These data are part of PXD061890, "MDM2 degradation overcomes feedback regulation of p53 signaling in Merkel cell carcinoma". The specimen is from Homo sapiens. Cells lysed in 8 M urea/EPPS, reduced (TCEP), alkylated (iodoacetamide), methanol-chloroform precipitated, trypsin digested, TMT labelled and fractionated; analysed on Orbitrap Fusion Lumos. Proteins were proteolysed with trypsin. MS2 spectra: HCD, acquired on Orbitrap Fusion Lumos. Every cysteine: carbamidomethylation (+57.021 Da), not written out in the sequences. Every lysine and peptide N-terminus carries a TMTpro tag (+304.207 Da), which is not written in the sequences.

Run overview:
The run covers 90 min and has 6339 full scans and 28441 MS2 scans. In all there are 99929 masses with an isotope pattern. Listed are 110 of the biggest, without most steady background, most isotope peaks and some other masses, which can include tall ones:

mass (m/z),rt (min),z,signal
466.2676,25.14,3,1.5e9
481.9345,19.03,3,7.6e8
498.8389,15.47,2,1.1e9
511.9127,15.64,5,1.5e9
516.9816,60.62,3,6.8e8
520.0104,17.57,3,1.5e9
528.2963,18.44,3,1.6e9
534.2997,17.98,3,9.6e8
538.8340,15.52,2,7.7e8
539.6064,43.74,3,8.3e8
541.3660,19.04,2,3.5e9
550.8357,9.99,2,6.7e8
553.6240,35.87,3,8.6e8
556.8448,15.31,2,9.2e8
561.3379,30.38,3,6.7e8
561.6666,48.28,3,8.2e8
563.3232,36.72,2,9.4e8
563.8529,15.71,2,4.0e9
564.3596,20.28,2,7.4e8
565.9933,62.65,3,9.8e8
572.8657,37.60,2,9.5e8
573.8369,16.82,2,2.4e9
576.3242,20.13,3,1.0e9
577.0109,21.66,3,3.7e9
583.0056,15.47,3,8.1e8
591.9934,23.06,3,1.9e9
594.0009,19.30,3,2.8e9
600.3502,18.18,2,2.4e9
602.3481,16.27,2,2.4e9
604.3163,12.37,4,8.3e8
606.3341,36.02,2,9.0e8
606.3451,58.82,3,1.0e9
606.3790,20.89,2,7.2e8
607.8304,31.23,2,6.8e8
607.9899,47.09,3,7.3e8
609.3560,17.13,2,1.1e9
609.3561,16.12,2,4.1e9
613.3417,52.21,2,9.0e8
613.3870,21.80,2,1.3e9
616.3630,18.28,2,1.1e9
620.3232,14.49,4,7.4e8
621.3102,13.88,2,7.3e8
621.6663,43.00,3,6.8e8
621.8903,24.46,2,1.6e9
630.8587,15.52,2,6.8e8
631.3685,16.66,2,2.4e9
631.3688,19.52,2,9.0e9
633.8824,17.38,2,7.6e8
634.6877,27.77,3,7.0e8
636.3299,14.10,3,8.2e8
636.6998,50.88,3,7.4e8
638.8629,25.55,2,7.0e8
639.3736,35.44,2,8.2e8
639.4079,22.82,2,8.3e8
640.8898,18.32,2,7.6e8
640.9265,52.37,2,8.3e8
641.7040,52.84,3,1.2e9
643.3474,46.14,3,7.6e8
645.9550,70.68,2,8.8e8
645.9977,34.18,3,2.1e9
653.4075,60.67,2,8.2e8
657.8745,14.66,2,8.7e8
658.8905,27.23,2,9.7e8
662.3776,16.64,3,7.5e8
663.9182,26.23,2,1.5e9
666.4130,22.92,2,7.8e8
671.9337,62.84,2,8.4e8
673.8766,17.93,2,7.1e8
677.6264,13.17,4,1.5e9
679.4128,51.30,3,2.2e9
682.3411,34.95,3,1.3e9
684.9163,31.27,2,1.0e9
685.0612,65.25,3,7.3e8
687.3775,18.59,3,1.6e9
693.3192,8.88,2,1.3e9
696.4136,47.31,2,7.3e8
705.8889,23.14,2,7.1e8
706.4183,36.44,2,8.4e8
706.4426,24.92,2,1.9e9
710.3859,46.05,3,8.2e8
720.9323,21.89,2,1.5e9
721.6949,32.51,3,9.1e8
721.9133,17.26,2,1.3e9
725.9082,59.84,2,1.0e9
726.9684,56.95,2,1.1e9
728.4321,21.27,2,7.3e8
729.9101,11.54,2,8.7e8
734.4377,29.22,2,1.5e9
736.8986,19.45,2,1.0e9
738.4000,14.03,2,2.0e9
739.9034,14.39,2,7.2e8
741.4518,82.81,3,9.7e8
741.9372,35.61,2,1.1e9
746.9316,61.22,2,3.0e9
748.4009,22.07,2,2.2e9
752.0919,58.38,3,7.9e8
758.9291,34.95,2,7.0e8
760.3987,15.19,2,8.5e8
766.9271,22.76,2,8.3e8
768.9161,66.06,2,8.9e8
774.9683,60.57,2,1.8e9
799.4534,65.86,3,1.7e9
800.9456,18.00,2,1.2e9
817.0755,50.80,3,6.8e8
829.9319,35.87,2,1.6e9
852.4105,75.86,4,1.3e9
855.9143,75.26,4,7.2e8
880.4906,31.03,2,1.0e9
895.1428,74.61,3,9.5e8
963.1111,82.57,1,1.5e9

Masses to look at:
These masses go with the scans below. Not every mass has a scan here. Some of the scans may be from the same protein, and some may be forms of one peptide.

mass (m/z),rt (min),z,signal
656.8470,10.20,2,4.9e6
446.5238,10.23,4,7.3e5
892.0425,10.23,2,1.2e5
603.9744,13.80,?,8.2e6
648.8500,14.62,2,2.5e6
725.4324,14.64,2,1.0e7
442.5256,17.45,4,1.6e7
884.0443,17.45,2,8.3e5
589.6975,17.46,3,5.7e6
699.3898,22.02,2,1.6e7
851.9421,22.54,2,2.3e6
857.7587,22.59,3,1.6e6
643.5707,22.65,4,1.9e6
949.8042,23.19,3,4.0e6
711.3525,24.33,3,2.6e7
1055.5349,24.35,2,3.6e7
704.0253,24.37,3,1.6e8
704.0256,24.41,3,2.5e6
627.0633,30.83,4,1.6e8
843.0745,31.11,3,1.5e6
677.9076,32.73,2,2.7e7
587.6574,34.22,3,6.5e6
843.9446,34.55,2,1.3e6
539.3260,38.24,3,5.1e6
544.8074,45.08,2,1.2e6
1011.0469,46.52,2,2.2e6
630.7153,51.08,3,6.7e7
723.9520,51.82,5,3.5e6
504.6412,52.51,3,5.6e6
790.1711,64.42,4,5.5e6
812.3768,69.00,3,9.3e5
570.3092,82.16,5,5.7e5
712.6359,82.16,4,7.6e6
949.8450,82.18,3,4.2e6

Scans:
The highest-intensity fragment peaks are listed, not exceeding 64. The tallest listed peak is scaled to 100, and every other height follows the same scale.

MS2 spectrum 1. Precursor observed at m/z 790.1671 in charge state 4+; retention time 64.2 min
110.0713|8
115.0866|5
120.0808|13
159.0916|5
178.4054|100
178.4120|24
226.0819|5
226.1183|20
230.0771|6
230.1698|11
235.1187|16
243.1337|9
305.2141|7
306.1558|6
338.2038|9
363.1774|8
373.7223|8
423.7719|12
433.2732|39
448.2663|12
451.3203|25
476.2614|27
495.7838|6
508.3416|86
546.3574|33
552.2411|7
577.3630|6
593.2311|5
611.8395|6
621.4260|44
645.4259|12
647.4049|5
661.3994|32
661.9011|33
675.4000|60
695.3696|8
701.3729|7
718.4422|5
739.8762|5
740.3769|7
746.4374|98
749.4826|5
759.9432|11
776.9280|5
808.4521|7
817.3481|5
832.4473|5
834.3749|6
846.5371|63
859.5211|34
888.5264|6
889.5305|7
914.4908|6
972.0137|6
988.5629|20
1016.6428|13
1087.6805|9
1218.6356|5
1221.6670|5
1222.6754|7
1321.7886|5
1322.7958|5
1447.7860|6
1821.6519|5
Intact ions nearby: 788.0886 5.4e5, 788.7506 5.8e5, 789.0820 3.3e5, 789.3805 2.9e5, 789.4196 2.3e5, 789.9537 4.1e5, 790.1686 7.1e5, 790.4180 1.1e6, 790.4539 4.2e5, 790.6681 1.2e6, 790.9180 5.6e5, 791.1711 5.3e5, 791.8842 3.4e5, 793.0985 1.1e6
Ranked matches:
1. QLEALENDNFQDDPHAGLPQLGK (0.99)
Protein: Zinc finger HIT domain-containing protein 1 (ZNHIT1, O43257)
Assignments: 110.0713 -> imm. H, 120.0808 -> imm. F, 226.1183 -> PQ internal, 230.0771 -> ND internal, 235.1187 -> PH internal, 243.1337 -> LE internal, 305.2141 -> cleaved tag, 306.1558 -> PHA internal, 363.1774 -> PHAG internal, 423.7719 -> y5++, 433.2732 -> b1, 451.3203 -> y1, 476.2614 -> PHAGL internal, 508.3416 -> y2, 546.3574 -> b2, 621.4260 -> y3, 647.4049 -> a3, 661.3994 -> y10++, 661.9011 -> y10++ 13C, 675.4000 -> b3, 718.4422 -> a4, 746.4374 -> b4, 749.4826 -> y4, 846.5371 -> y5, 859.5211 -> b5, 988.5629 -> b6, 1016.6428 -> y7, 1087.6805 -> y8, 1321.7886 -> y10, 1322.7958 -> y10 13C

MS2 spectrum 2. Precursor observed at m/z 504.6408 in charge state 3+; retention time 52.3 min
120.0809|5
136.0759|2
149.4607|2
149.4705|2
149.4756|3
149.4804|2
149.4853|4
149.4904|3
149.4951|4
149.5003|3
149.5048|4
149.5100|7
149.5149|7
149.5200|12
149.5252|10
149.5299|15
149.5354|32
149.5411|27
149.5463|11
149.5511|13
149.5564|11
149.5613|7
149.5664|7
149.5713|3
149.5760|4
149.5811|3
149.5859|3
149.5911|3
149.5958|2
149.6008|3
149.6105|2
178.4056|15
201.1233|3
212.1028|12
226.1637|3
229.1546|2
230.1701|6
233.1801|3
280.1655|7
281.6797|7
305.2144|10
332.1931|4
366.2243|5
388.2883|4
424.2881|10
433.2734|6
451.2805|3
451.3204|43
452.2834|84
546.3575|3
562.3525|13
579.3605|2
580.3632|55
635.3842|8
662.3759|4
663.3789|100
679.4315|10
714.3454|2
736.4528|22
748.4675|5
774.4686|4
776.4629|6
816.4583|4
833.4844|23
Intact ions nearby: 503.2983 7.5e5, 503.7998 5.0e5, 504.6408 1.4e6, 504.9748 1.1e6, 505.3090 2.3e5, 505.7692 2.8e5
Ranked matches:
1. FPNIGVEK (0.99)
Protein: Disintegrin and metalloproteinase domain-containing protein 10 (ADAM10, O14672)
Assignments: 120.0809 -> imm. F, 212.1028 -> PN internal, 226.1637 -> y1++, 281.6797 -> y2-H2O++, 305.2144 -> cleaved tag, 424.2881 -> a1, 451.3204 -> y1, 452.2834 -> b1, 562.3525 -> y2-H2O, 580.3632 -> y2, 635.3842 -> a3, 663.3789 -> b3, 679.4315 -> y3, 736.4528 -> y4, 748.4675 -> a4, 776.4629 -> b4, 816.4583 -> b5-NH3, 833.4844 -> b5

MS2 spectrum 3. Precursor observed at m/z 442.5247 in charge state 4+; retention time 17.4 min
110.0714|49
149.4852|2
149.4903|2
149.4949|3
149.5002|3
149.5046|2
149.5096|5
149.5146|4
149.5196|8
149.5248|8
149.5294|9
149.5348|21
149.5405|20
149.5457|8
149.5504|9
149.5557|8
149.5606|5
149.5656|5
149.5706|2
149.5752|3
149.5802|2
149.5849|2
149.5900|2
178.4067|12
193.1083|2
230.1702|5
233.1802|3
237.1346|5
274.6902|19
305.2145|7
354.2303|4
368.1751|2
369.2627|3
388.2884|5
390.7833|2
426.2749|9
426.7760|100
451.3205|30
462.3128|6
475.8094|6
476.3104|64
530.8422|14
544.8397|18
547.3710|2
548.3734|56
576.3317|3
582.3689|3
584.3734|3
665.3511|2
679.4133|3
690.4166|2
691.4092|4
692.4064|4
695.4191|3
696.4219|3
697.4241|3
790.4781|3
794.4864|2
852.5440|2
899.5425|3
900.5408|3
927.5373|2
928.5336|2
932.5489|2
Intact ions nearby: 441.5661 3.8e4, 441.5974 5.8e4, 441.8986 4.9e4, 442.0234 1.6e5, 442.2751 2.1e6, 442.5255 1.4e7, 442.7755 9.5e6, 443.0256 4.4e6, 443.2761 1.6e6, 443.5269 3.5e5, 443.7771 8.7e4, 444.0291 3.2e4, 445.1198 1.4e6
Ranked matches:
1. KDVHMPK (0.99)
Protein: Small ribosomal subunit protein eS10 (RPS10, P46783) (or a close relative)
Assignments: 110.0714 -> imm. H, 237.1346 -> VH internal, 274.6902 -> y2++, 305.2145 -> cleaved tag, 368.1751 -> VHM internal, 369.2627 -> b1++, 426.7760 -> b2++, 451.3205 -> y1, 476.3104 -> b3++, 544.8397 -> b4++, 548.3734 -> y2, 679.4133 -> y3, 852.5440 -> b2

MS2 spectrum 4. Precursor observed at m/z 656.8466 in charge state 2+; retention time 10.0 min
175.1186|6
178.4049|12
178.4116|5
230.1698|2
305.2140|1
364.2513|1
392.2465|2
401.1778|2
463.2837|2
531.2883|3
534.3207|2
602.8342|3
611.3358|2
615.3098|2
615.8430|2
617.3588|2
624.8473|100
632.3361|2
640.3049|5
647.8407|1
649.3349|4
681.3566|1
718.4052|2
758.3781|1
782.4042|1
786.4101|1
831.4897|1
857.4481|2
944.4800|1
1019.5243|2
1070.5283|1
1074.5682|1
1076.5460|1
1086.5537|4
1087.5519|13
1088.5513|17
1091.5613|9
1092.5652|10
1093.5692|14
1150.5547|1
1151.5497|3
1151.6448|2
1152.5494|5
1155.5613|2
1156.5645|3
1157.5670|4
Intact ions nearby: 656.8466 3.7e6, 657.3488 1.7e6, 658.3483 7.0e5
Ranked matches:
1. SAAM(ox)TLNER (0.90)
Protein: Bcl-2-associated transcription factor 1 (BCLAF1, Q9NYF8)
Assignments: 175.1186 -> y1, 305.2140 -> cleaved tag, 364.2513 -> a1, 392.2465 -> b1, 401.1778 -> y3-NH3, 463.2837 -> b2, 531.2883 -> y4, 534.3207 -> b3, 615.3098 -> y5-NH3, 617.3588 -> b4-CH4SO, 624.8473 -> parent-CH4SO++, 632.3361 -> y5, 647.8407 -> parent-H2O++, 681.3566 -> b4, 718.4052 -> b5-CH4SO, 782.4042 -> b5, 786.4101 -> y7-CH4SO, 831.4897 -> b6-CH4SO, 857.4481 -> y8-CH4SO, 1074.5682 -> b8-CH4SO

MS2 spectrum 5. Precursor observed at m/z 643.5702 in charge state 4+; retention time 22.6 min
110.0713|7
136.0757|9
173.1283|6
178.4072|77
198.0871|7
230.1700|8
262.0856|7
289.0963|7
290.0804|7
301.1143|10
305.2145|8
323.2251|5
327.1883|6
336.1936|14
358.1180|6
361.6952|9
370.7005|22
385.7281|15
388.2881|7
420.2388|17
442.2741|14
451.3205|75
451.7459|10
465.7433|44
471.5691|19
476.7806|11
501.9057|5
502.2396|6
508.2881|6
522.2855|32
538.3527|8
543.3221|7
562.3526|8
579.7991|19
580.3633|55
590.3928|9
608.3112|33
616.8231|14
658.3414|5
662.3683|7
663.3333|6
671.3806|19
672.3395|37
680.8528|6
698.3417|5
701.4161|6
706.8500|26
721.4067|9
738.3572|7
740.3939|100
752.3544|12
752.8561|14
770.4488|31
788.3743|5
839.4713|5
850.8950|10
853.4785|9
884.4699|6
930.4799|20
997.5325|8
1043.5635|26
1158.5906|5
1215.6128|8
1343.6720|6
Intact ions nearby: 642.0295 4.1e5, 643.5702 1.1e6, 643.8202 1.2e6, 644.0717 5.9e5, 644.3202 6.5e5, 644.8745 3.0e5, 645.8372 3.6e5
Ranked matches:
1. HTQVCIN(deam)GQCAGSICEK (0.99)
Protein: Disintegrin and metalloproteinase domain-containing protein 10 (ADAM10, O14672)
Assignments: 110.0713 -> imm. H, 262.0856 -> CE-CO internal, 289.0963 -> QC internal, 290.0804 -> CE internal, 301.1143 -> N(deam)GQ internal, 305.2145 -> cleaved tag, 327.1883 -> b3-H2O++, 336.1936 -> b3++, 361.6952 -> y3-H2O++, 370.7005 -> y3++, 385.7281 -> b4++, 442.2741 -> b1, 451.3205 -> y1, 465.7433 -> b5++, 522.2855 -> b6++, 543.3221 -> b2, 562.3526 -> y2-H2O, 579.7991 -> b7++, 580.3633 -> y2, 608.3112 -> b8++, 663.3333 -> b9-H2O++, 671.3806 -> b3, 672.3395 -> b9++, 698.3417 -> y10-H2O++, 740.3939 -> y3, 752.3544 -> b10++, 752.8561 -> b10++ 13C, 770.4488 -> b4, 850.8950 -> b13-H2O++, 853.4785 -> y4, 930.4799 -> b5, 997.5325 -> y6, 1043.5635 -> b6, 1158.5906 -> b7, 1215.6128 -> b8, 1343.6720 -> b9

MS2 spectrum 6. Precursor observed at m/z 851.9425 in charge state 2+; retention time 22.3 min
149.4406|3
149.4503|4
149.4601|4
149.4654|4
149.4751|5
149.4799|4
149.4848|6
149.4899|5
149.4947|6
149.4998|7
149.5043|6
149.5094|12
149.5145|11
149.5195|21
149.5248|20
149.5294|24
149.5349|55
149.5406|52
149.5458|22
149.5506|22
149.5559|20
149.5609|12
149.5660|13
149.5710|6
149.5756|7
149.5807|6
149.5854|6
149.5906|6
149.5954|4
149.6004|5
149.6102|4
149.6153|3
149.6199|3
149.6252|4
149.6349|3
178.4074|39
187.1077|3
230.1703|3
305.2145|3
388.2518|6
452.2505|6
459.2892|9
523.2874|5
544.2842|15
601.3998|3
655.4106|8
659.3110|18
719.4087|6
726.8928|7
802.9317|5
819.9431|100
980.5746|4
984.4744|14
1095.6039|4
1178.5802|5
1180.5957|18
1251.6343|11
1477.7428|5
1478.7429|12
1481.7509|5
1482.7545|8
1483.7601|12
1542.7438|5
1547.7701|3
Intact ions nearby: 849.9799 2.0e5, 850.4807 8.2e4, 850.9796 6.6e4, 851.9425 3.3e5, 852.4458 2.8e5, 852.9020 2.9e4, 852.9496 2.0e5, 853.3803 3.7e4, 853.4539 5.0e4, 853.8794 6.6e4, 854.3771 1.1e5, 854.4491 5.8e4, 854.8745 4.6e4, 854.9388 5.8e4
Ranked matches:
1. M(ox)APVPLDDSNRPA (0.75)
Protein: Bcl-2-associated transcription factor 1 (BCLAF1, Q9NYF8), if the peptide is right
Assignments: 187.1077 -> y2, 305.2145 -> cleaved tag, 452.2505 -> b1, 459.2892 -> b2-CH4SO, 523.2874 -> b2, 544.2842 -> y5, 655.4106 -> b4-CH4SO, 659.3110 -> y6, 719.4087 -> b4, 819.9431 -> parent-CH4SO++, 980.5746 -> b7-CH4SO, 984.4744 -> y9, 1095.6039 -> b8-CH4SO, 1180.5957 -> y11, 1251.6343 -> y12

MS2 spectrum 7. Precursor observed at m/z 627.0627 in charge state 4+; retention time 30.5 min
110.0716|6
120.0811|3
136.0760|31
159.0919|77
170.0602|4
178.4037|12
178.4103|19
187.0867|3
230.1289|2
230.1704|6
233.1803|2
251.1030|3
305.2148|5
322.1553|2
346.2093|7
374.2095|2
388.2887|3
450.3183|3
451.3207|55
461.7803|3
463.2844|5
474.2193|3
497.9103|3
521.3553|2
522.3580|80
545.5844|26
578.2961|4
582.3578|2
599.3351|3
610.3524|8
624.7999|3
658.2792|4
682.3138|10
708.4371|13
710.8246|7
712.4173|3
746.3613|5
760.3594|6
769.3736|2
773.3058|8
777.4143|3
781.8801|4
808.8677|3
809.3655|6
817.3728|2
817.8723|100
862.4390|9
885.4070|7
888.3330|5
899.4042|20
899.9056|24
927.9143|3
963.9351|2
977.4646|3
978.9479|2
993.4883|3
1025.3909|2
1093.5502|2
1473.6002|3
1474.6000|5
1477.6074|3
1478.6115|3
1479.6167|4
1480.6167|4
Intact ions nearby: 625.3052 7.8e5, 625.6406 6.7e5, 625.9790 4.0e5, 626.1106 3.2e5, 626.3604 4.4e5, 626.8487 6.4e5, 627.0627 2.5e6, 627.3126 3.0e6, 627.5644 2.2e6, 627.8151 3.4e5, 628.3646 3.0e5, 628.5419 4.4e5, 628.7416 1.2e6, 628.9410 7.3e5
Ranked matches:
1. GTFHDDRDDGVDYWAK (0.99)
Protein: a variant or close relative of Bcl-2-associated transcription factor 1 (BCLAF1, Q9NYF8)
Assignments: 110.0716 -> imm. H, 120.0811 -> imm. F, 136.0760 -> imm. Y, 159.0919 -> imm. W, 305.2148 -> cleaved tag, 346.2093 -> y3-NH3++, 374.2095 -> b4++, 451.3207 -> y1, 463.2844 -> b2, 474.2193 -> b10+++, 522.3580 -> y2, 545.5844 -> b12+++, 582.3578 -> a3, 610.3524 -> b3, 624.7999 -> b8++, 682.3138 -> b9++, 708.4371 -> y3, 710.8246 -> b10++, 760.3594 -> b11++, 808.8677 -> b12-H2O++, 809.3655 -> b12-NH3++, 817.8723 -> b12++, 862.4390 -> b5, 899.4042 -> b13++, 899.9056 -> b13++ 13C, 977.4646 -> b6

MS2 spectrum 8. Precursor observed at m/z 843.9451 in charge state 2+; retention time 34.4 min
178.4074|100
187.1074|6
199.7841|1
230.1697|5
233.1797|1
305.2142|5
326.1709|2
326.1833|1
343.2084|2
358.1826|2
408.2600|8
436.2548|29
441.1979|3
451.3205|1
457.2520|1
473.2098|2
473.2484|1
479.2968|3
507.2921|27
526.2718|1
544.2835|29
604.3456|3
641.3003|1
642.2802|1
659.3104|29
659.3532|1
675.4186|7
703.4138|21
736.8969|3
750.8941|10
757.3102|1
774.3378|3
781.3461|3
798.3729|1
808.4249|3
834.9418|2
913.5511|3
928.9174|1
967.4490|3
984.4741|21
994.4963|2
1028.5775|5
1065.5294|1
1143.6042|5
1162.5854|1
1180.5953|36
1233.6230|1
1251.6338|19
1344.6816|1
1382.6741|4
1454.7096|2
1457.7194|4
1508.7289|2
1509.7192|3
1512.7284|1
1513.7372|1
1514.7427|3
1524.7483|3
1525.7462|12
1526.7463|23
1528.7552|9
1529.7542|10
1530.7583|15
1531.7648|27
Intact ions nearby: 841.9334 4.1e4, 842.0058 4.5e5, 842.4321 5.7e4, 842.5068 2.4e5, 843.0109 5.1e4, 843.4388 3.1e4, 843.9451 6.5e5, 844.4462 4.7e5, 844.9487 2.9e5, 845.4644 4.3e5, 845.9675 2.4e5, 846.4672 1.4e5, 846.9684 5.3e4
Ranked matches:
1. MAPVPLDDSNRPA (0.99)
Protein: Bcl-2-associated transcription factor 1 (BCLAF1, Q9NYF8)
Assignments: 187.1074 -> y2, 305.2142 -> cleaved tag, 326.1709 -> PLD internal, 326.1833 -> y3-NH3, 343.2084 -> y3, 358.1826 -> SNR internal, 408.2600 -> a1, 436.2548 -> b1, 441.1979 -> PLDD internal, 457.2520 -> y4, 473.2098 -> DSNR internal, 479.2968 -> a2, 507.2921 -> b2, 526.2718 -> y5-H2O, 544.2835 -> y5, 604.3456 -> b3, 641.3003 -> y6-H2O, 642.2802 -> y6-NH3, 659.3104 -> y6, 675.4186 -> a4, 703.4138 -> b4, 750.8941 -> b11++, 757.3102 -> y7-NH3, 774.3378 -> y7, 834.9418 -> parent-H2O++, 913.5511 -> b6, 967.4490 -> y9-NH3, 984.4741 -> y9, 1028.5775 -> b7, 1065.5294 -> y10-H2O, 1143.6042 -> b8, 1162.5854 -> y11-H2O, 1180.5953 -> y11, 1233.6230 -> y12-H2O, 1251.6338 -> y12, 1344.6816 -> b10

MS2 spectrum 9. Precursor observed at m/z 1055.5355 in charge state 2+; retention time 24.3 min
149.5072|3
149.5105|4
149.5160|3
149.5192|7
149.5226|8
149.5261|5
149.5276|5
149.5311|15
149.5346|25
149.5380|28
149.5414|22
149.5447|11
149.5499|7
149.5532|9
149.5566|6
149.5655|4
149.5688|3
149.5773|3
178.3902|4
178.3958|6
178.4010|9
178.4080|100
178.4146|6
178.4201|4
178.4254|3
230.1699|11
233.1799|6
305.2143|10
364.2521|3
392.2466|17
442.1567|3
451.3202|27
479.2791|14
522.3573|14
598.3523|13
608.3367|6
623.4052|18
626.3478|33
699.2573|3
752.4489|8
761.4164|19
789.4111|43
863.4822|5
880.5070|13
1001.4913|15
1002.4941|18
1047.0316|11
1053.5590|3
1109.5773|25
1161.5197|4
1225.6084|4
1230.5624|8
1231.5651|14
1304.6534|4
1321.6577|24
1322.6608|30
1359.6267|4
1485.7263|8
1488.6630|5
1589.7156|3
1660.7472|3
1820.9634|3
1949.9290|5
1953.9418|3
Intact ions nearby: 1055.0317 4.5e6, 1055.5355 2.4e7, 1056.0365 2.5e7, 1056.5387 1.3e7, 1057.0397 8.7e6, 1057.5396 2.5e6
Ranked matches:
1. SSFYPDGGDQETAK (0.99)
Protein: Bcl-2-associated transcription factor 1 (BCLAF1, Q9NYF8)
Assignments: 305.2143 -> cleaved tag, 364.2521 -> a1, 392.2466 -> b1, 442.1567 -> PDGGD internal, 451.3202 -> y1, 479.2791 -> b2, 522.3573 -> y2, 598.3523 -> a3, 608.3367 -> b3-H2O, 623.4052 -> y3, 626.3478 -> b3, 752.4489 -> y4, 761.4164 -> a4, 789.4111 -> b4, 863.4822 -> y5-NH3, 880.5070 -> y5, 1001.4913 -> b6, 1002.4941 -> b6 13C, 1109.5773 -> y8, 1230.5624 -> b9, 1321.6577 -> y10, 1322.6608 -> y10 13C

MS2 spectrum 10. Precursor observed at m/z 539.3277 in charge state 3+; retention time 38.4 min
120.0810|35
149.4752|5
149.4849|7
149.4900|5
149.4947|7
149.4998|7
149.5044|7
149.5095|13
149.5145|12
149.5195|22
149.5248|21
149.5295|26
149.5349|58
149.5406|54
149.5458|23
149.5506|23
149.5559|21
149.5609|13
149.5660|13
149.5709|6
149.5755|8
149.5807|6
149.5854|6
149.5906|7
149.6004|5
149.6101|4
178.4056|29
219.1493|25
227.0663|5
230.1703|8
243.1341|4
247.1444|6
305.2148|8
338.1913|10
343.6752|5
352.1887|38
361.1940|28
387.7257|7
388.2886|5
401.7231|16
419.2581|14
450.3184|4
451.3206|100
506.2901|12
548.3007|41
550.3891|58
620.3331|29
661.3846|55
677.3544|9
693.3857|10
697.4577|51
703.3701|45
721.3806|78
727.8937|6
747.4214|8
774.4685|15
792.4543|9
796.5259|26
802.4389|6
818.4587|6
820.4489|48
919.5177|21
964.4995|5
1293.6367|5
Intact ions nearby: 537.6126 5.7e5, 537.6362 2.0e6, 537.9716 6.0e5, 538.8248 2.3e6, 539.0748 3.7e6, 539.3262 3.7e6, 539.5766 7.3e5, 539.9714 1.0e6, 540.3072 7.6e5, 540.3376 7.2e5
Ranked matches:
1. NSNTVVFVK (0.99)
Protein: TOX high mobility group box family member 4 (TOX4, O94842)
Assignments: 120.0810 -> imm. F, 219.1493 -> VF-CO internal, 247.1444 -> VF internal, 305.2148 -> cleaved tag, 419.2581 -> b1, 451.3206 -> y1, 506.2901 -> b2, 550.3891 -> y2, 620.3331 -> b3, 693.3857 -> a4, 697.4577 -> y3, 703.3701 -> b4-H2O, 721.3806 -> b4, 792.4543 -> a5, 796.5259 -> y4, 802.4389 -> b5-H2O, 820.4489 -> b5, 919.5177 -> b6

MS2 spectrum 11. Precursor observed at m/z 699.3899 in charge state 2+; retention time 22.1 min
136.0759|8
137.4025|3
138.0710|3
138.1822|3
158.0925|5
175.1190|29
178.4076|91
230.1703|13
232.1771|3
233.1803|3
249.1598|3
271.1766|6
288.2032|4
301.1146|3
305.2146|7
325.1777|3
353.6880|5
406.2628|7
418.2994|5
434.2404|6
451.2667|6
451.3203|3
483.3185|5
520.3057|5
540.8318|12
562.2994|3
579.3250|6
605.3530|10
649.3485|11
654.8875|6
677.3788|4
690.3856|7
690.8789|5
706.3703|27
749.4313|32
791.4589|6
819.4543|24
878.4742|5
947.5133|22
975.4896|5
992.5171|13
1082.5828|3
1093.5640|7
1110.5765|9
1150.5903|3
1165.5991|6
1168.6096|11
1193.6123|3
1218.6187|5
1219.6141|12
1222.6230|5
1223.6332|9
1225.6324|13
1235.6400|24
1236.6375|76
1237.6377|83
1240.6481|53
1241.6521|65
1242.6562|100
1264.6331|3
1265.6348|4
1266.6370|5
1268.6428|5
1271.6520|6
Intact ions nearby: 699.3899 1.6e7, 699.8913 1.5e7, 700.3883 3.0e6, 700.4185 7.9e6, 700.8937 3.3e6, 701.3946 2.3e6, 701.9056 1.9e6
Ranked matches:
1. TNEGIQYLR (0.99)
Protein: Small ribosomal subunit protein eS10 (RPS10, P46783)
Assignments: 136.0759 -> imm. Y, 158.0925 -> y1-NH3, 175.1190 -> y1, 271.1766 -> y2-NH3, 288.2032 -> y2, 301.1146 -> NEG internal, 305.2146 -> cleaved tag, 406.2628 -> b1, 434.2404 -> y3-NH3, 451.2667 -> y3, 520.3057 -> b2, 562.2994 -> y4-NH3, 579.3250 -> y4, 649.3485 -> b3, 690.3856 -> parent-H2O++, 690.8789 -> parent-NH3++, 706.3703 -> b4, 749.4313 -> y6, 791.4589 -> a5, 819.4543 -> b5, 878.4742 -> y7, 947.5133 -> b6, 975.4896 -> y8-NH3, 992.5171 -> y8, 1082.5828 -> a7, 1110.5765 -> b7

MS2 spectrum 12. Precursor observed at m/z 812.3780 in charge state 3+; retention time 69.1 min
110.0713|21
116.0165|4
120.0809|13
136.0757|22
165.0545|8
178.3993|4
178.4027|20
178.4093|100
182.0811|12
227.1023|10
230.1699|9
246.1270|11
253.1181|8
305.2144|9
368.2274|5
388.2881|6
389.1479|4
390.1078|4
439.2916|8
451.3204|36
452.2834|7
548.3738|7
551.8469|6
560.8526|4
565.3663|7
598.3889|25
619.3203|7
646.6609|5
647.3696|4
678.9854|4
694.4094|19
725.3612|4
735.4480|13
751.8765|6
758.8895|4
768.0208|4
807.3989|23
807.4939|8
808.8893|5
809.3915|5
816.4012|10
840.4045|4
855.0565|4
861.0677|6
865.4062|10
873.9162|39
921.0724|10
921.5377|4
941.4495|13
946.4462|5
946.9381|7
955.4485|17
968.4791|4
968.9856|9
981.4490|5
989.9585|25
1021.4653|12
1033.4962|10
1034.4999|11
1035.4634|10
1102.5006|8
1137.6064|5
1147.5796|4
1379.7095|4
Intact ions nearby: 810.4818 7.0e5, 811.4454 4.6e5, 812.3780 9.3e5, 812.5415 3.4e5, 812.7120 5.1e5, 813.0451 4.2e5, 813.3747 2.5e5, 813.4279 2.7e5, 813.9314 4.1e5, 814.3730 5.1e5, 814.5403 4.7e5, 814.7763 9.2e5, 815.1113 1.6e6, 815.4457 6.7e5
Ranked matches:
1. FLELNSEQNHDDYCLAY (0.99)
Protein: Disintegrin and metalloproteinase domain-containing protein 10 (ADAM10, O14672)
Assignments: 110.0713 -> imm. H, 120.0809 -> imm. F, 136.0757 -> imm. Y, 182.0811 -> y1, 253.1181 -> y2, 305.2144 -> cleaved tag, 452.2834 -> b1, 565.3663 -> b2, 694.4094 -> b3, 758.8895 -> b10++, 807.3989 -> b11-H2O++, 807.4939 -> b4, 816.4012 -> b11++, 865.4062 -> b12-NH3++, 873.9162 -> b12++, 921.5377 -> b5, 946.4462 -> b13-H2O++, 946.9381 -> b13-NH3++, 955.4485 -> b13++, 1035.4634 -> b14++, 1137.6064 -> b7, 1379.7095 -> b9

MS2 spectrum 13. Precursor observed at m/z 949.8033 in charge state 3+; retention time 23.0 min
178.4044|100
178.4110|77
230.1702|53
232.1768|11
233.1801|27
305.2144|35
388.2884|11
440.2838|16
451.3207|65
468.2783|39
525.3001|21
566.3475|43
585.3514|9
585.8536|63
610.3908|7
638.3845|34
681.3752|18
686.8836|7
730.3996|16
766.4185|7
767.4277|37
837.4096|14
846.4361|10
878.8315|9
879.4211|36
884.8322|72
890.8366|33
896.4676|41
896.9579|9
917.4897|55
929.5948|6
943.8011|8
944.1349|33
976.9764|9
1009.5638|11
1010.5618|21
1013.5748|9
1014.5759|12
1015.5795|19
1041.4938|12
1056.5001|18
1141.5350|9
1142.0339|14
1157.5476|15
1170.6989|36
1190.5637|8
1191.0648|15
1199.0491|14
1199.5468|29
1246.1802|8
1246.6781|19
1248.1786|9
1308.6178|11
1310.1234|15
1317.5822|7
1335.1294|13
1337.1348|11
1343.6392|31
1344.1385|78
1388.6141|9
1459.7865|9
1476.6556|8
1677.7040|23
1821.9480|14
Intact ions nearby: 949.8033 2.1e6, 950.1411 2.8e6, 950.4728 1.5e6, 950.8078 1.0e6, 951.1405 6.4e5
Ranked matches:
1. YGLEECTCASSDGKDDK (0.99)
Protein: Disintegrin and metalloproteinase domain-containing protein 10 (ADAM10, O14672)
Assignments: 305.2144 -> cleaved tag, 440.2838 -> a1, 451.3207 -> y1, 468.2783 -> b1, 525.3001 -> b2, 566.3475 -> y2, 585.8536 -> y5++, 610.3908 -> a3, 638.3845 -> b3, 681.3752 -> y3, 686.8836 -> y7++, 730.3996 -> y8++, 767.4277 -> b4, 896.4676 -> b5, 943.8011 -> parent-H2O+++, 944.1349 -> parent-NH3+++, 1056.5001 -> b6, 1141.5350 -> b15++, 1142.0339 -> b15++ 13C, 1157.5476 -> b7, 1170.6989 -> y5, 1190.5637 -> y16++, 1191.0648 -> y16++ 13C, 1199.0491 -> b16++, 1199.5468 -> b16++ 13C, 1317.5822 -> b8, 1388.6141 -> b9, 1459.7865 -> y8, 1677.7040 -> b12

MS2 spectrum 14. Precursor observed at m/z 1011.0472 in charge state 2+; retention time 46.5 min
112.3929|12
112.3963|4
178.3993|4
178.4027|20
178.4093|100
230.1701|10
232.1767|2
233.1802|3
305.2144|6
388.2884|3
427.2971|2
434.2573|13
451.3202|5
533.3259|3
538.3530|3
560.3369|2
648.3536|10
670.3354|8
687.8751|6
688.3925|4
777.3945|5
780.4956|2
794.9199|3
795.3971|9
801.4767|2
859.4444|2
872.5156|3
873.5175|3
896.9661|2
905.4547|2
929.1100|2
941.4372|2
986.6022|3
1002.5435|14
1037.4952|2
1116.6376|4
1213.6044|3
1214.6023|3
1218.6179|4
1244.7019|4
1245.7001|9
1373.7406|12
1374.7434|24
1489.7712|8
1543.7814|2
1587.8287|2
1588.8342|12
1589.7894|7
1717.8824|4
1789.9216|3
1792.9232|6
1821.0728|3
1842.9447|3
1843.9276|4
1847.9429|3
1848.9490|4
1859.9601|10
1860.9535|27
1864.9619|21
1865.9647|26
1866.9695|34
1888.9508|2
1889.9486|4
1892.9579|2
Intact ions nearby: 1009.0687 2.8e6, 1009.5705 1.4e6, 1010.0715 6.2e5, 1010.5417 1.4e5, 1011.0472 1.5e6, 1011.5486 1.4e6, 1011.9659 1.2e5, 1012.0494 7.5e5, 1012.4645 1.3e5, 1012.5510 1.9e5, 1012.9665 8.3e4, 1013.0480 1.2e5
Ranked matches: unknown

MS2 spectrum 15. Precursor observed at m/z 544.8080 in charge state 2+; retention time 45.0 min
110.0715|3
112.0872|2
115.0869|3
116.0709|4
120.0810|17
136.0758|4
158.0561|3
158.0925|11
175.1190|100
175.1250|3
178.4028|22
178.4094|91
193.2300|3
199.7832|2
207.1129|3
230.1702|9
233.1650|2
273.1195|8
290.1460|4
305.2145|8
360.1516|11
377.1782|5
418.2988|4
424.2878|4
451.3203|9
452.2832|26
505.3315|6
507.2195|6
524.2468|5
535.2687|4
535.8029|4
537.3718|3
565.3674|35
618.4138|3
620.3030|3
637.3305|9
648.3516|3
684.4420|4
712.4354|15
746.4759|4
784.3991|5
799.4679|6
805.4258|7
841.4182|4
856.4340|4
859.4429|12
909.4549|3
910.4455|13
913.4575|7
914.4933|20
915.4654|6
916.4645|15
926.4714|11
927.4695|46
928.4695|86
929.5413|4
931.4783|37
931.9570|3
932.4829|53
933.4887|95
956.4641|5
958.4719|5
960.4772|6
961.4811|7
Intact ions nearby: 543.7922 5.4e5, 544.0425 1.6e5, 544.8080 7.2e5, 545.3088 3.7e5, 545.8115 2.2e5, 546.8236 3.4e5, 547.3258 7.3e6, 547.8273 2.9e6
Ranked matches: unknown

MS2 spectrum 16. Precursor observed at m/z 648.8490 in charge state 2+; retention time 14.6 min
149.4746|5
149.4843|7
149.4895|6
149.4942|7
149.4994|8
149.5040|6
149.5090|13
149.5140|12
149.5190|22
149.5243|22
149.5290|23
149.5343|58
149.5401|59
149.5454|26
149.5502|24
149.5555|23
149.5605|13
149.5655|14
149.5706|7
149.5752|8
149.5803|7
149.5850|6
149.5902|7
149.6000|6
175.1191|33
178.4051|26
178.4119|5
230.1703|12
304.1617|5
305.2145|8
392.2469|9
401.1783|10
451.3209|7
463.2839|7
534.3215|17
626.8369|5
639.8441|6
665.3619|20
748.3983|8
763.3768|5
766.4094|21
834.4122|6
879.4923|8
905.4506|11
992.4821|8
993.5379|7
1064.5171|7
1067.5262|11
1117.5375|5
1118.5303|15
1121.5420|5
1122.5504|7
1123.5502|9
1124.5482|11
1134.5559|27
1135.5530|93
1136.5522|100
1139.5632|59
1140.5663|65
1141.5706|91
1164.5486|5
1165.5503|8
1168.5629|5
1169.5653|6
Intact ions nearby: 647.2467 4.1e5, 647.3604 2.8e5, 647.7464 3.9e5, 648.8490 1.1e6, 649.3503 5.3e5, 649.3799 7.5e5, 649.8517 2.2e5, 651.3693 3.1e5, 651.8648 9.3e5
Against scan 4, the neutral mass is about 16.00 Da lighter. The peaks in common include that scan's b1, b2, b3 and y1. Shifted by that mass: scan 4's b4 to 665.3619, b5 to 766.4094.
Ranked matches:
1. SAAMTLNER (0.90)
Protein: Bcl-2-associated transcription factor 1 (BCLAF1, Q9NYF8)
Assignments: 175.1191 -> y1, 304.1617 -> y2, 305.2145 -> cleaved tag, 392.2469 -> b1, 401.1783 -> y3-NH3, 463.2839 -> b2, 534.3215 -> b3, 639.8441 -> parent-H2O++, 665.3619 -> b4, 748.3983 -> b5-H2O, 763.3768 -> y6, 766.4094 -> b5, 834.4122 -> y7, 879.4923 -> b6, 905.4506 -> y8, 993.5379 -> b7

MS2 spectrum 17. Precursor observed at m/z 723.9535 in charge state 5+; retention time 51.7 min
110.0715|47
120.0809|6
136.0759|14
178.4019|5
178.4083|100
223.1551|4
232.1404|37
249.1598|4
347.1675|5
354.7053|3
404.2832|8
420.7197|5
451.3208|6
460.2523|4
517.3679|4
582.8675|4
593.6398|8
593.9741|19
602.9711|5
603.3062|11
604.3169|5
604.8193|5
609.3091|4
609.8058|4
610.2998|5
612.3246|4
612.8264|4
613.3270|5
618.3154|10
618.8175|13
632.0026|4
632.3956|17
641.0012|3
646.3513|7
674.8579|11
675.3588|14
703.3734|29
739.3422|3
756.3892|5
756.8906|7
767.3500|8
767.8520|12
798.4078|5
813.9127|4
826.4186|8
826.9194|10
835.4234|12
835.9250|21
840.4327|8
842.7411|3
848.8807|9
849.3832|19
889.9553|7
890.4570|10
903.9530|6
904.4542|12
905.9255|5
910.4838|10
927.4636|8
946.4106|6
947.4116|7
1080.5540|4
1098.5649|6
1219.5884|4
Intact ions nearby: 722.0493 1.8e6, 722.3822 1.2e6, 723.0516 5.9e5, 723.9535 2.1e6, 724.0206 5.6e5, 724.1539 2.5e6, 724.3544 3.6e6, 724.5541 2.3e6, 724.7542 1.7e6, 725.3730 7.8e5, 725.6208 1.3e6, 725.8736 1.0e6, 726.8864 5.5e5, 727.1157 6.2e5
Ranked matches:
1. VLDYDTSHIYTGHIYGEEGSFSHGSVIDGR (0.99)
Protein: Disintegrin and metalloproteinase domain-containing protein 10 (ADAM10, O14672)
Assignments: 110.0715 -> imm. H, 120.0809 -> imm. F, 136.0759 -> imm. Y, 232.1404 -> y2, 347.1675 -> y3, 404.2832 -> b1, 420.7197 -> y8++, 460.2523 -> y4, 517.3679 -> b2, 602.9711 -> b13+++, 603.3062 -> b13+++ 13C, 609.3091 -> b8-H2O++, 609.8058 -> b8-H2O++ 13C, 618.3154 -> b8++, 618.8175 -> b8++ 13C, 632.3956 -> b3, 646.3513 -> y6, 674.8579 -> b9++, 675.3588 -> b9++ 13C, 703.3734 -> y7, 756.3892 -> b10++, 756.8906 -> b10++ 13C, 767.3500 -> y15++, 767.8520 -> y15++ 13C, 826.4186 -> b12-H2O++, 826.9194 -> b12-H2O++ 13C, 835.4234 -> b12++, 835.9250 -> b12++ 13C, 840.4327 -> y8, 848.8807 -> y16++, 903.9530 -> b13++, 904.4542 -> b13++ 13C, 910.4838 -> b5, 927.4636 -> y9, 1080.5540 -> b7-H2O, 1098.5649 -> b7

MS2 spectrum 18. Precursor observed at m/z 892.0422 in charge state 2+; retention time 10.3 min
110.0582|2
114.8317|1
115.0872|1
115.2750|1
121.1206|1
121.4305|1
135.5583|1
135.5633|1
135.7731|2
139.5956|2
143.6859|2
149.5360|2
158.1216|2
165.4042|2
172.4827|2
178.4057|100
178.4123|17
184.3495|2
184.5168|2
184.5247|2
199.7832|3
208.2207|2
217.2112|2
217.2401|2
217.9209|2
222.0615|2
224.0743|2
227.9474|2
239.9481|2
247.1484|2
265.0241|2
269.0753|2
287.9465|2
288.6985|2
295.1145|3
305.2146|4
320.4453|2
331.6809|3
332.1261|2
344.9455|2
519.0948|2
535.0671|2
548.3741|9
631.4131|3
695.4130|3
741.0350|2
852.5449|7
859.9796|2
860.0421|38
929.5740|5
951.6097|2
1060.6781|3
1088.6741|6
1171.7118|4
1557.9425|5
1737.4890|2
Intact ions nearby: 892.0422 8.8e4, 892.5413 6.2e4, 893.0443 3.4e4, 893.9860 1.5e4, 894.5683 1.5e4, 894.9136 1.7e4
Relative to scan 3, the neutral mass is about 16.00 Da heavier. Shared peaks include that scan's b2 and y2. Moved by the same mass: that scan's y3 to 695.4130.
Ranked matches:
1. KDVHM(ox)PK (0.90)
Protein: Small ribosomal subunit protein eS10 (RPS10, P46783) (or a close relative)
Assignments: 305.2146 -> cleaved tag, 548.3741 -> y2, 631.4131 -> y3-CH4SO, 695.4130 -> y3, 852.5449 -> b2, 860.0421 -> parent-CH4SO++, 951.6097 -> b3, 1060.6781 -> a4, 1088.6741 -> b4, 1171.7118 -> b5-CH4SO

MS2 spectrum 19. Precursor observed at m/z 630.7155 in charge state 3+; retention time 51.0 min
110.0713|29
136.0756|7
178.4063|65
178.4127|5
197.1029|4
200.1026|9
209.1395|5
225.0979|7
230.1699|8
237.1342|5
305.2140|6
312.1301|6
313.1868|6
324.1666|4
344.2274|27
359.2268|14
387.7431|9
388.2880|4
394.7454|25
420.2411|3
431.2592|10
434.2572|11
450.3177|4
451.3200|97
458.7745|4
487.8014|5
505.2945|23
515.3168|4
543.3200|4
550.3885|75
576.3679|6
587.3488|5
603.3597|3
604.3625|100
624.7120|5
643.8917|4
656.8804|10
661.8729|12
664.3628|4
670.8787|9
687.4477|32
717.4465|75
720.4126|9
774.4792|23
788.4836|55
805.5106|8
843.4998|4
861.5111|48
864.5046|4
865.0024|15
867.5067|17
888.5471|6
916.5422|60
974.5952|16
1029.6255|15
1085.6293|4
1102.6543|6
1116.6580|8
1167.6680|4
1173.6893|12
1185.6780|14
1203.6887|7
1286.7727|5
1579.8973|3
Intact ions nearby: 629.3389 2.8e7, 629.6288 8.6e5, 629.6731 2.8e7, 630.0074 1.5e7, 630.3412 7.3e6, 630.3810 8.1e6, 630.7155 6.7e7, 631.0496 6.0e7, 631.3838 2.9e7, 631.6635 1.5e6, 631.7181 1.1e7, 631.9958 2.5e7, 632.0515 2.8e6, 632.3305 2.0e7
Ranked matches:
1. EAVIAQISSHVK (0.99)
Protein: Disintegrin and metalloproteinase domain-containing protein 10 (ADAM10, O14672)
Assignments: 110.0713 -> imm. H, 197.1029 -> SH-CO internal, 200.1026 -> AQ internal, 209.1395 -> HV-CO internal, 225.0979 -> SH internal, 237.1342 -> HV internal, 305.2140 -> cleaved tag, 312.1301 -> SSH internal, 313.1868 -> IAQ internal, 324.1666 -> SHV internal, 344.2274 -> y3++, 387.7431 -> y4++, 431.2592 -> y5++, 434.2572 -> b1, 451.3200 -> y1, 487.8014 -> y6++, 505.2945 -> b2, 543.3200 -> y7-NH3++, 550.3885 -> y2, 576.3679 -> a3, 587.3488 -> y8++, 604.3625 -> b3, 624.7120 -> parent-H2O+++, 643.8917 -> y9++, 661.8729 -> b10-H2O++, 670.8787 -> b10++, 687.4477 -> y3, 717.4465 -> b4, 720.4126 -> b11++, 774.4792 -> y4, 788.4836 -> b5, 843.4998 -> y5-H2O, 861.5111 -> y5, 888.5471 -> a6, 916.5422 -> b6, 974.5952 -> y6, 1029.6255 -> b7, 1085.6293 -> y7-NH3, 1102.6543 -> y7, 1116.6580 -> b8, 1173.6893 -> y8, 1185.6780 -> b9-H2O, 1203.6887 -> b9, 1286.7727 -> y9

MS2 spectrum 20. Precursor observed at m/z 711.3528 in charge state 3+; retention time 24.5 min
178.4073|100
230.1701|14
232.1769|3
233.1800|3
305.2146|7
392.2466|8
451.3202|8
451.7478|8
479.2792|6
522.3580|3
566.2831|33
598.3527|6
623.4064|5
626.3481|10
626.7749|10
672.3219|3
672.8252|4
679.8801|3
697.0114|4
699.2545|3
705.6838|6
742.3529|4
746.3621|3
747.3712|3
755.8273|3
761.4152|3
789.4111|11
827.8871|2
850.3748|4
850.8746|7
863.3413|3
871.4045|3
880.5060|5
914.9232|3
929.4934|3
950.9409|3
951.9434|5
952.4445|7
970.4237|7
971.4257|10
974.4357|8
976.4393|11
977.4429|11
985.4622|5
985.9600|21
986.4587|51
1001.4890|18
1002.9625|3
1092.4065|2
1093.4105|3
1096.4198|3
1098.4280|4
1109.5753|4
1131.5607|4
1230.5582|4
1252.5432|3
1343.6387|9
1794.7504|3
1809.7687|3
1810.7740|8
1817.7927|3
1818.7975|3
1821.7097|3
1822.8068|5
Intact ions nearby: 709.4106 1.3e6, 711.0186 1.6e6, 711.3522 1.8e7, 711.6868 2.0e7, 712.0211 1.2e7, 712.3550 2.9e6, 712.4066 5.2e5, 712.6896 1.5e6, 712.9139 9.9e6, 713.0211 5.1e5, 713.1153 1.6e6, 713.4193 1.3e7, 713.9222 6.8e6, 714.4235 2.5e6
Compared with scan 9, the neutral mass is about 21.98 Da heavier. Shared peaks include scan 9's b2, b3, b4, b6, y1, y2, y3 and y5. Moved by the same mass: that scan's b9 to 1252.5432, y8 to 1131.5607, y10 to 1343.6387.
Ranked matches:
1. SSFYPDGGDQETAK plus a sodium ion in place of a proton (+21.982 Da), site not determined (0.90)
Protein: Bcl-2-associated transcription factor 1 (BCLAF1, Q9NYF8)
Assignments: 305.2146 -> cleaved tag, 392.2466 -> b1, 451.3202 -> y1, 479.2792 -> b2, 522.3580 -> y2, 566.2831 -> y8++, 598.3527 -> a3, 623.4064 -> y3, 626.3481 -> b3, 672.3219 -> y10++, 672.8252 -> y10++ 13C, 705.6838 -> parent-NH3+++, 761.4152 -> a4, 789.4111 -> b4, 880.5060 -> y5, 1001.4890 -> b6, 1131.5607 -> y8, 1252.5432 -> b9, 1343.6387 -> y10

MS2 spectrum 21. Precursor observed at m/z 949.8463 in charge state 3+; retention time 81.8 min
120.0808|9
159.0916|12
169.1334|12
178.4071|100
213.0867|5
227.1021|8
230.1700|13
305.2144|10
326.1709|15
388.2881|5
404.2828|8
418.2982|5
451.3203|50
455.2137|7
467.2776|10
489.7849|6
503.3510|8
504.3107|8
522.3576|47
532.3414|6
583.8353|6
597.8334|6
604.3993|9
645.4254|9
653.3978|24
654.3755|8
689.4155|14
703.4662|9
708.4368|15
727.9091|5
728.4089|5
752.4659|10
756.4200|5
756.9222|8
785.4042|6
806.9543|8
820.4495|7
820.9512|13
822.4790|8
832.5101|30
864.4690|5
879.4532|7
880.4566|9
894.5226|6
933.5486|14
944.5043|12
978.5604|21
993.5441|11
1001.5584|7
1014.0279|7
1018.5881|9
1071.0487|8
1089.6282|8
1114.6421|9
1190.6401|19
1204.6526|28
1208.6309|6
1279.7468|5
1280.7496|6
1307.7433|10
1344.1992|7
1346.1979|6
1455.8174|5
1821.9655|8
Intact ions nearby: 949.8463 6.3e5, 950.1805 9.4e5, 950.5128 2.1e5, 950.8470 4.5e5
Ranked matches:
1. LFRPDNFIFGQSGAGNNWAK (0.99)
Protein: Tubulin beta-3 chain (TUBB3, Q13509)
Assignments: 120.0808 -> imm. F, 159.0916 -> imm. W, 305.2144 -> cleaved tag, 418.2982 -> b1, 451.3203 -> y1, 467.2776 -> b5++, 522.3576 -> y2, 597.8334 -> b7++, 654.3755 -> b8++, 708.4368 -> y3, 727.9091 -> b9++, 728.4089 -> b9++ 13C, 756.4200 -> b10++, 756.9222 -> b10++ 13C, 820.4495 -> b11++, 820.9512 -> b11++ 13C, 822.4790 -> y4, 933.5486 -> b5, 993.5441 -> y6, 1208.6309 -> y9, 1279.7468 -> a8, 1280.7496 -> a8 13C, 1307.7433 -> b8

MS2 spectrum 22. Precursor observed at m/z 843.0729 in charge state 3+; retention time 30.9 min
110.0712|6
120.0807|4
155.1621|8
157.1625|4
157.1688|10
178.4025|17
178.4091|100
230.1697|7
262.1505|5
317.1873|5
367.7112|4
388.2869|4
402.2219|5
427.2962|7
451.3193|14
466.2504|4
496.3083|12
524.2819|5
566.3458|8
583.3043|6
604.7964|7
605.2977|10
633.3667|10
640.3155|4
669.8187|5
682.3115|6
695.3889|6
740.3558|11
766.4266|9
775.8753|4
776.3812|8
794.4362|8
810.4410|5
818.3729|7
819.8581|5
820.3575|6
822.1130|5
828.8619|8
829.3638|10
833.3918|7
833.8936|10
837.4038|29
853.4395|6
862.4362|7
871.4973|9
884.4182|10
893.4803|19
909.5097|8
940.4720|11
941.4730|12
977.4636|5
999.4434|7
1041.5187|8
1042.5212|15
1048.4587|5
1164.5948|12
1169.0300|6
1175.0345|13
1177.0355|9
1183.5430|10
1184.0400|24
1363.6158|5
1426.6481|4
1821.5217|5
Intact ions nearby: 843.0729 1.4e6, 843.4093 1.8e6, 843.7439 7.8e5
Ranked matches:
1. GTFHDDRDDGVDYWAK and a sodium ion in place of a proton (+21.982 Da), position not fixed by the fragments (0.40)
Protein: a variant or close relative of Bcl-2-associated transcription factor 1 (BCLAF1, Q9NYF8), if the peptide is right
Assignments: 110.0712 -> imm. H, 120.0807 -> imm. F, 451.3193 -> y1, 640.3155 -> y8++, 682.3115 -> b9++, 775.8753 -> y10++, 776.3812 -> y10++ 13C, 819.8581 -> b12-H2O++, 820.3575 -> b12-H2O++ 13C, 828.8619 -> b12++, 829.3638 -> b12++ 13C, 833.3918 -> y11++, 833.8936 -> y11++ 13C, 837.4038 -> parent-NH3+++, 862.4362 -> b5, 871.4973 -> y4, 977.4636 -> b6, 1164.5948 -> y7, 1363.6158 -> b9

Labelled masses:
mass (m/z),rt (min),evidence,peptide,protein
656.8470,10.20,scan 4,SAAM(ox)TLNER,BCLAF1
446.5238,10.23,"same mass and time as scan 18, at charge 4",KDVHM(ox)PK,RPS10 (or a close relative)
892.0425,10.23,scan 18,KDVHM(ox)PK,RPS10 (or a close relative)
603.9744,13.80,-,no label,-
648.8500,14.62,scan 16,SAAMTLNER,BCLAF1
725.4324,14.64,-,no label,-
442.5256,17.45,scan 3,KDVHMPK,RPS10 (or a close relative)
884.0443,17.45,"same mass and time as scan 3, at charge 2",KDVHMPK,RPS10 (or a close relative)
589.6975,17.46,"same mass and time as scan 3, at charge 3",KDVHMPK,RPS10 (or a close relative)
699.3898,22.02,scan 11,TNEGIQYLR,RPS10
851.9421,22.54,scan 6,M(ox)APVPLDDSNRPA (uncertain),"BCLAF1, if the peptide is right"
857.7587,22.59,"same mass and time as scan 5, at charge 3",HTQVCIN(deam)GQCAGSICEK,ADAM10
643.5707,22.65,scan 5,HTQVCIN(deam)GQCAGSICEK,ADAM10
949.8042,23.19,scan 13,YGLEECTCASSDGKDDK,ADAM10
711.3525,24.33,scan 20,"SSFYPDGGDQETAK and a sodium ion in place of a proton (+21.982 Da), position not fixed by the fragments",BCLAF1
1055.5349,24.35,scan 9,SSFYPDGGDQETAK,BCLAF1
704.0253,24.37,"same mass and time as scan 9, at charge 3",SSFYPDGGDQETAK,BCLAF1
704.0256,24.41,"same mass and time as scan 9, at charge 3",SSFYPDGGDQETAK,BCLAF1
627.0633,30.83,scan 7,GTFHDDRDDGVDYWAK,a variant or close relative of BCLAF1
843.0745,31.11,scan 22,"GTFHDDRDDGVDYWAK and a sodium ion in place of a proton (+21.982 Da), position not fixed by the fragments (only a guess)","a variant or close relative of BCLAF1, if the peptide is right"
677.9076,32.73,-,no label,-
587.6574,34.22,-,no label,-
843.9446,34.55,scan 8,MAPVPLDDSNRPA,BCLAF1
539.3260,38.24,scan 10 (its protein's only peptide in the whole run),NSNTVVFVK,TOX4 (rests on one peptide)
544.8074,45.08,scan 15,no label,-
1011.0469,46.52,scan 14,no label,-
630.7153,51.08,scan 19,EAVIAQISSHVK,ADAM10
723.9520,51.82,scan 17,VLDYDTSHIYTGHIYGEEGSFSHGSVIDGR,ADAM10
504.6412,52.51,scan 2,FPNIGVEK,ADAM10
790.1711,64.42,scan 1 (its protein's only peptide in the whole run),QLEALENDNFQDDPHAGLPQLGK,ZNHIT1 (rests on one peptide)
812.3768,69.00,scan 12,FLELNSEQNHDDYCLAY,ADAM10
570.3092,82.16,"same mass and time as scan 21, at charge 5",LFRPDNFIFGQSGAGNNWAK,TUBB3
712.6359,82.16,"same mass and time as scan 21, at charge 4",LFRPDNFIFGQSGAGNNWAK,TUBB3
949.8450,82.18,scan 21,LFRPDNFIFGQSGAGNNWAK,TUBB3

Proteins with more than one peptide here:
- Scans 2, 5, 12, 13, 17 and 19: 6 peptides of Disintegrin and metalloproteinase domain-containing protein 10 (ADAM10, O14672). These scans cover residues 94-123, 240-251, 292-316 and 558-591 of its 748 residues.
- Scans 3, 11 and 18: 2 peptides of Small ribosomal subunit protein eS10 (RPS10, P46783). These scans cover residues 25-31 and 72-80 of its 165 residues. 1 of the peptides could also come from a close relative.
- Scans 4, 7, 8, 9, 16 and 20: 4 peptides of Bcl-2-associated transcription factor 1 (BCLAF1, Q9NYF8) or of its close relatives. Scans 6 and 22 may belong here too.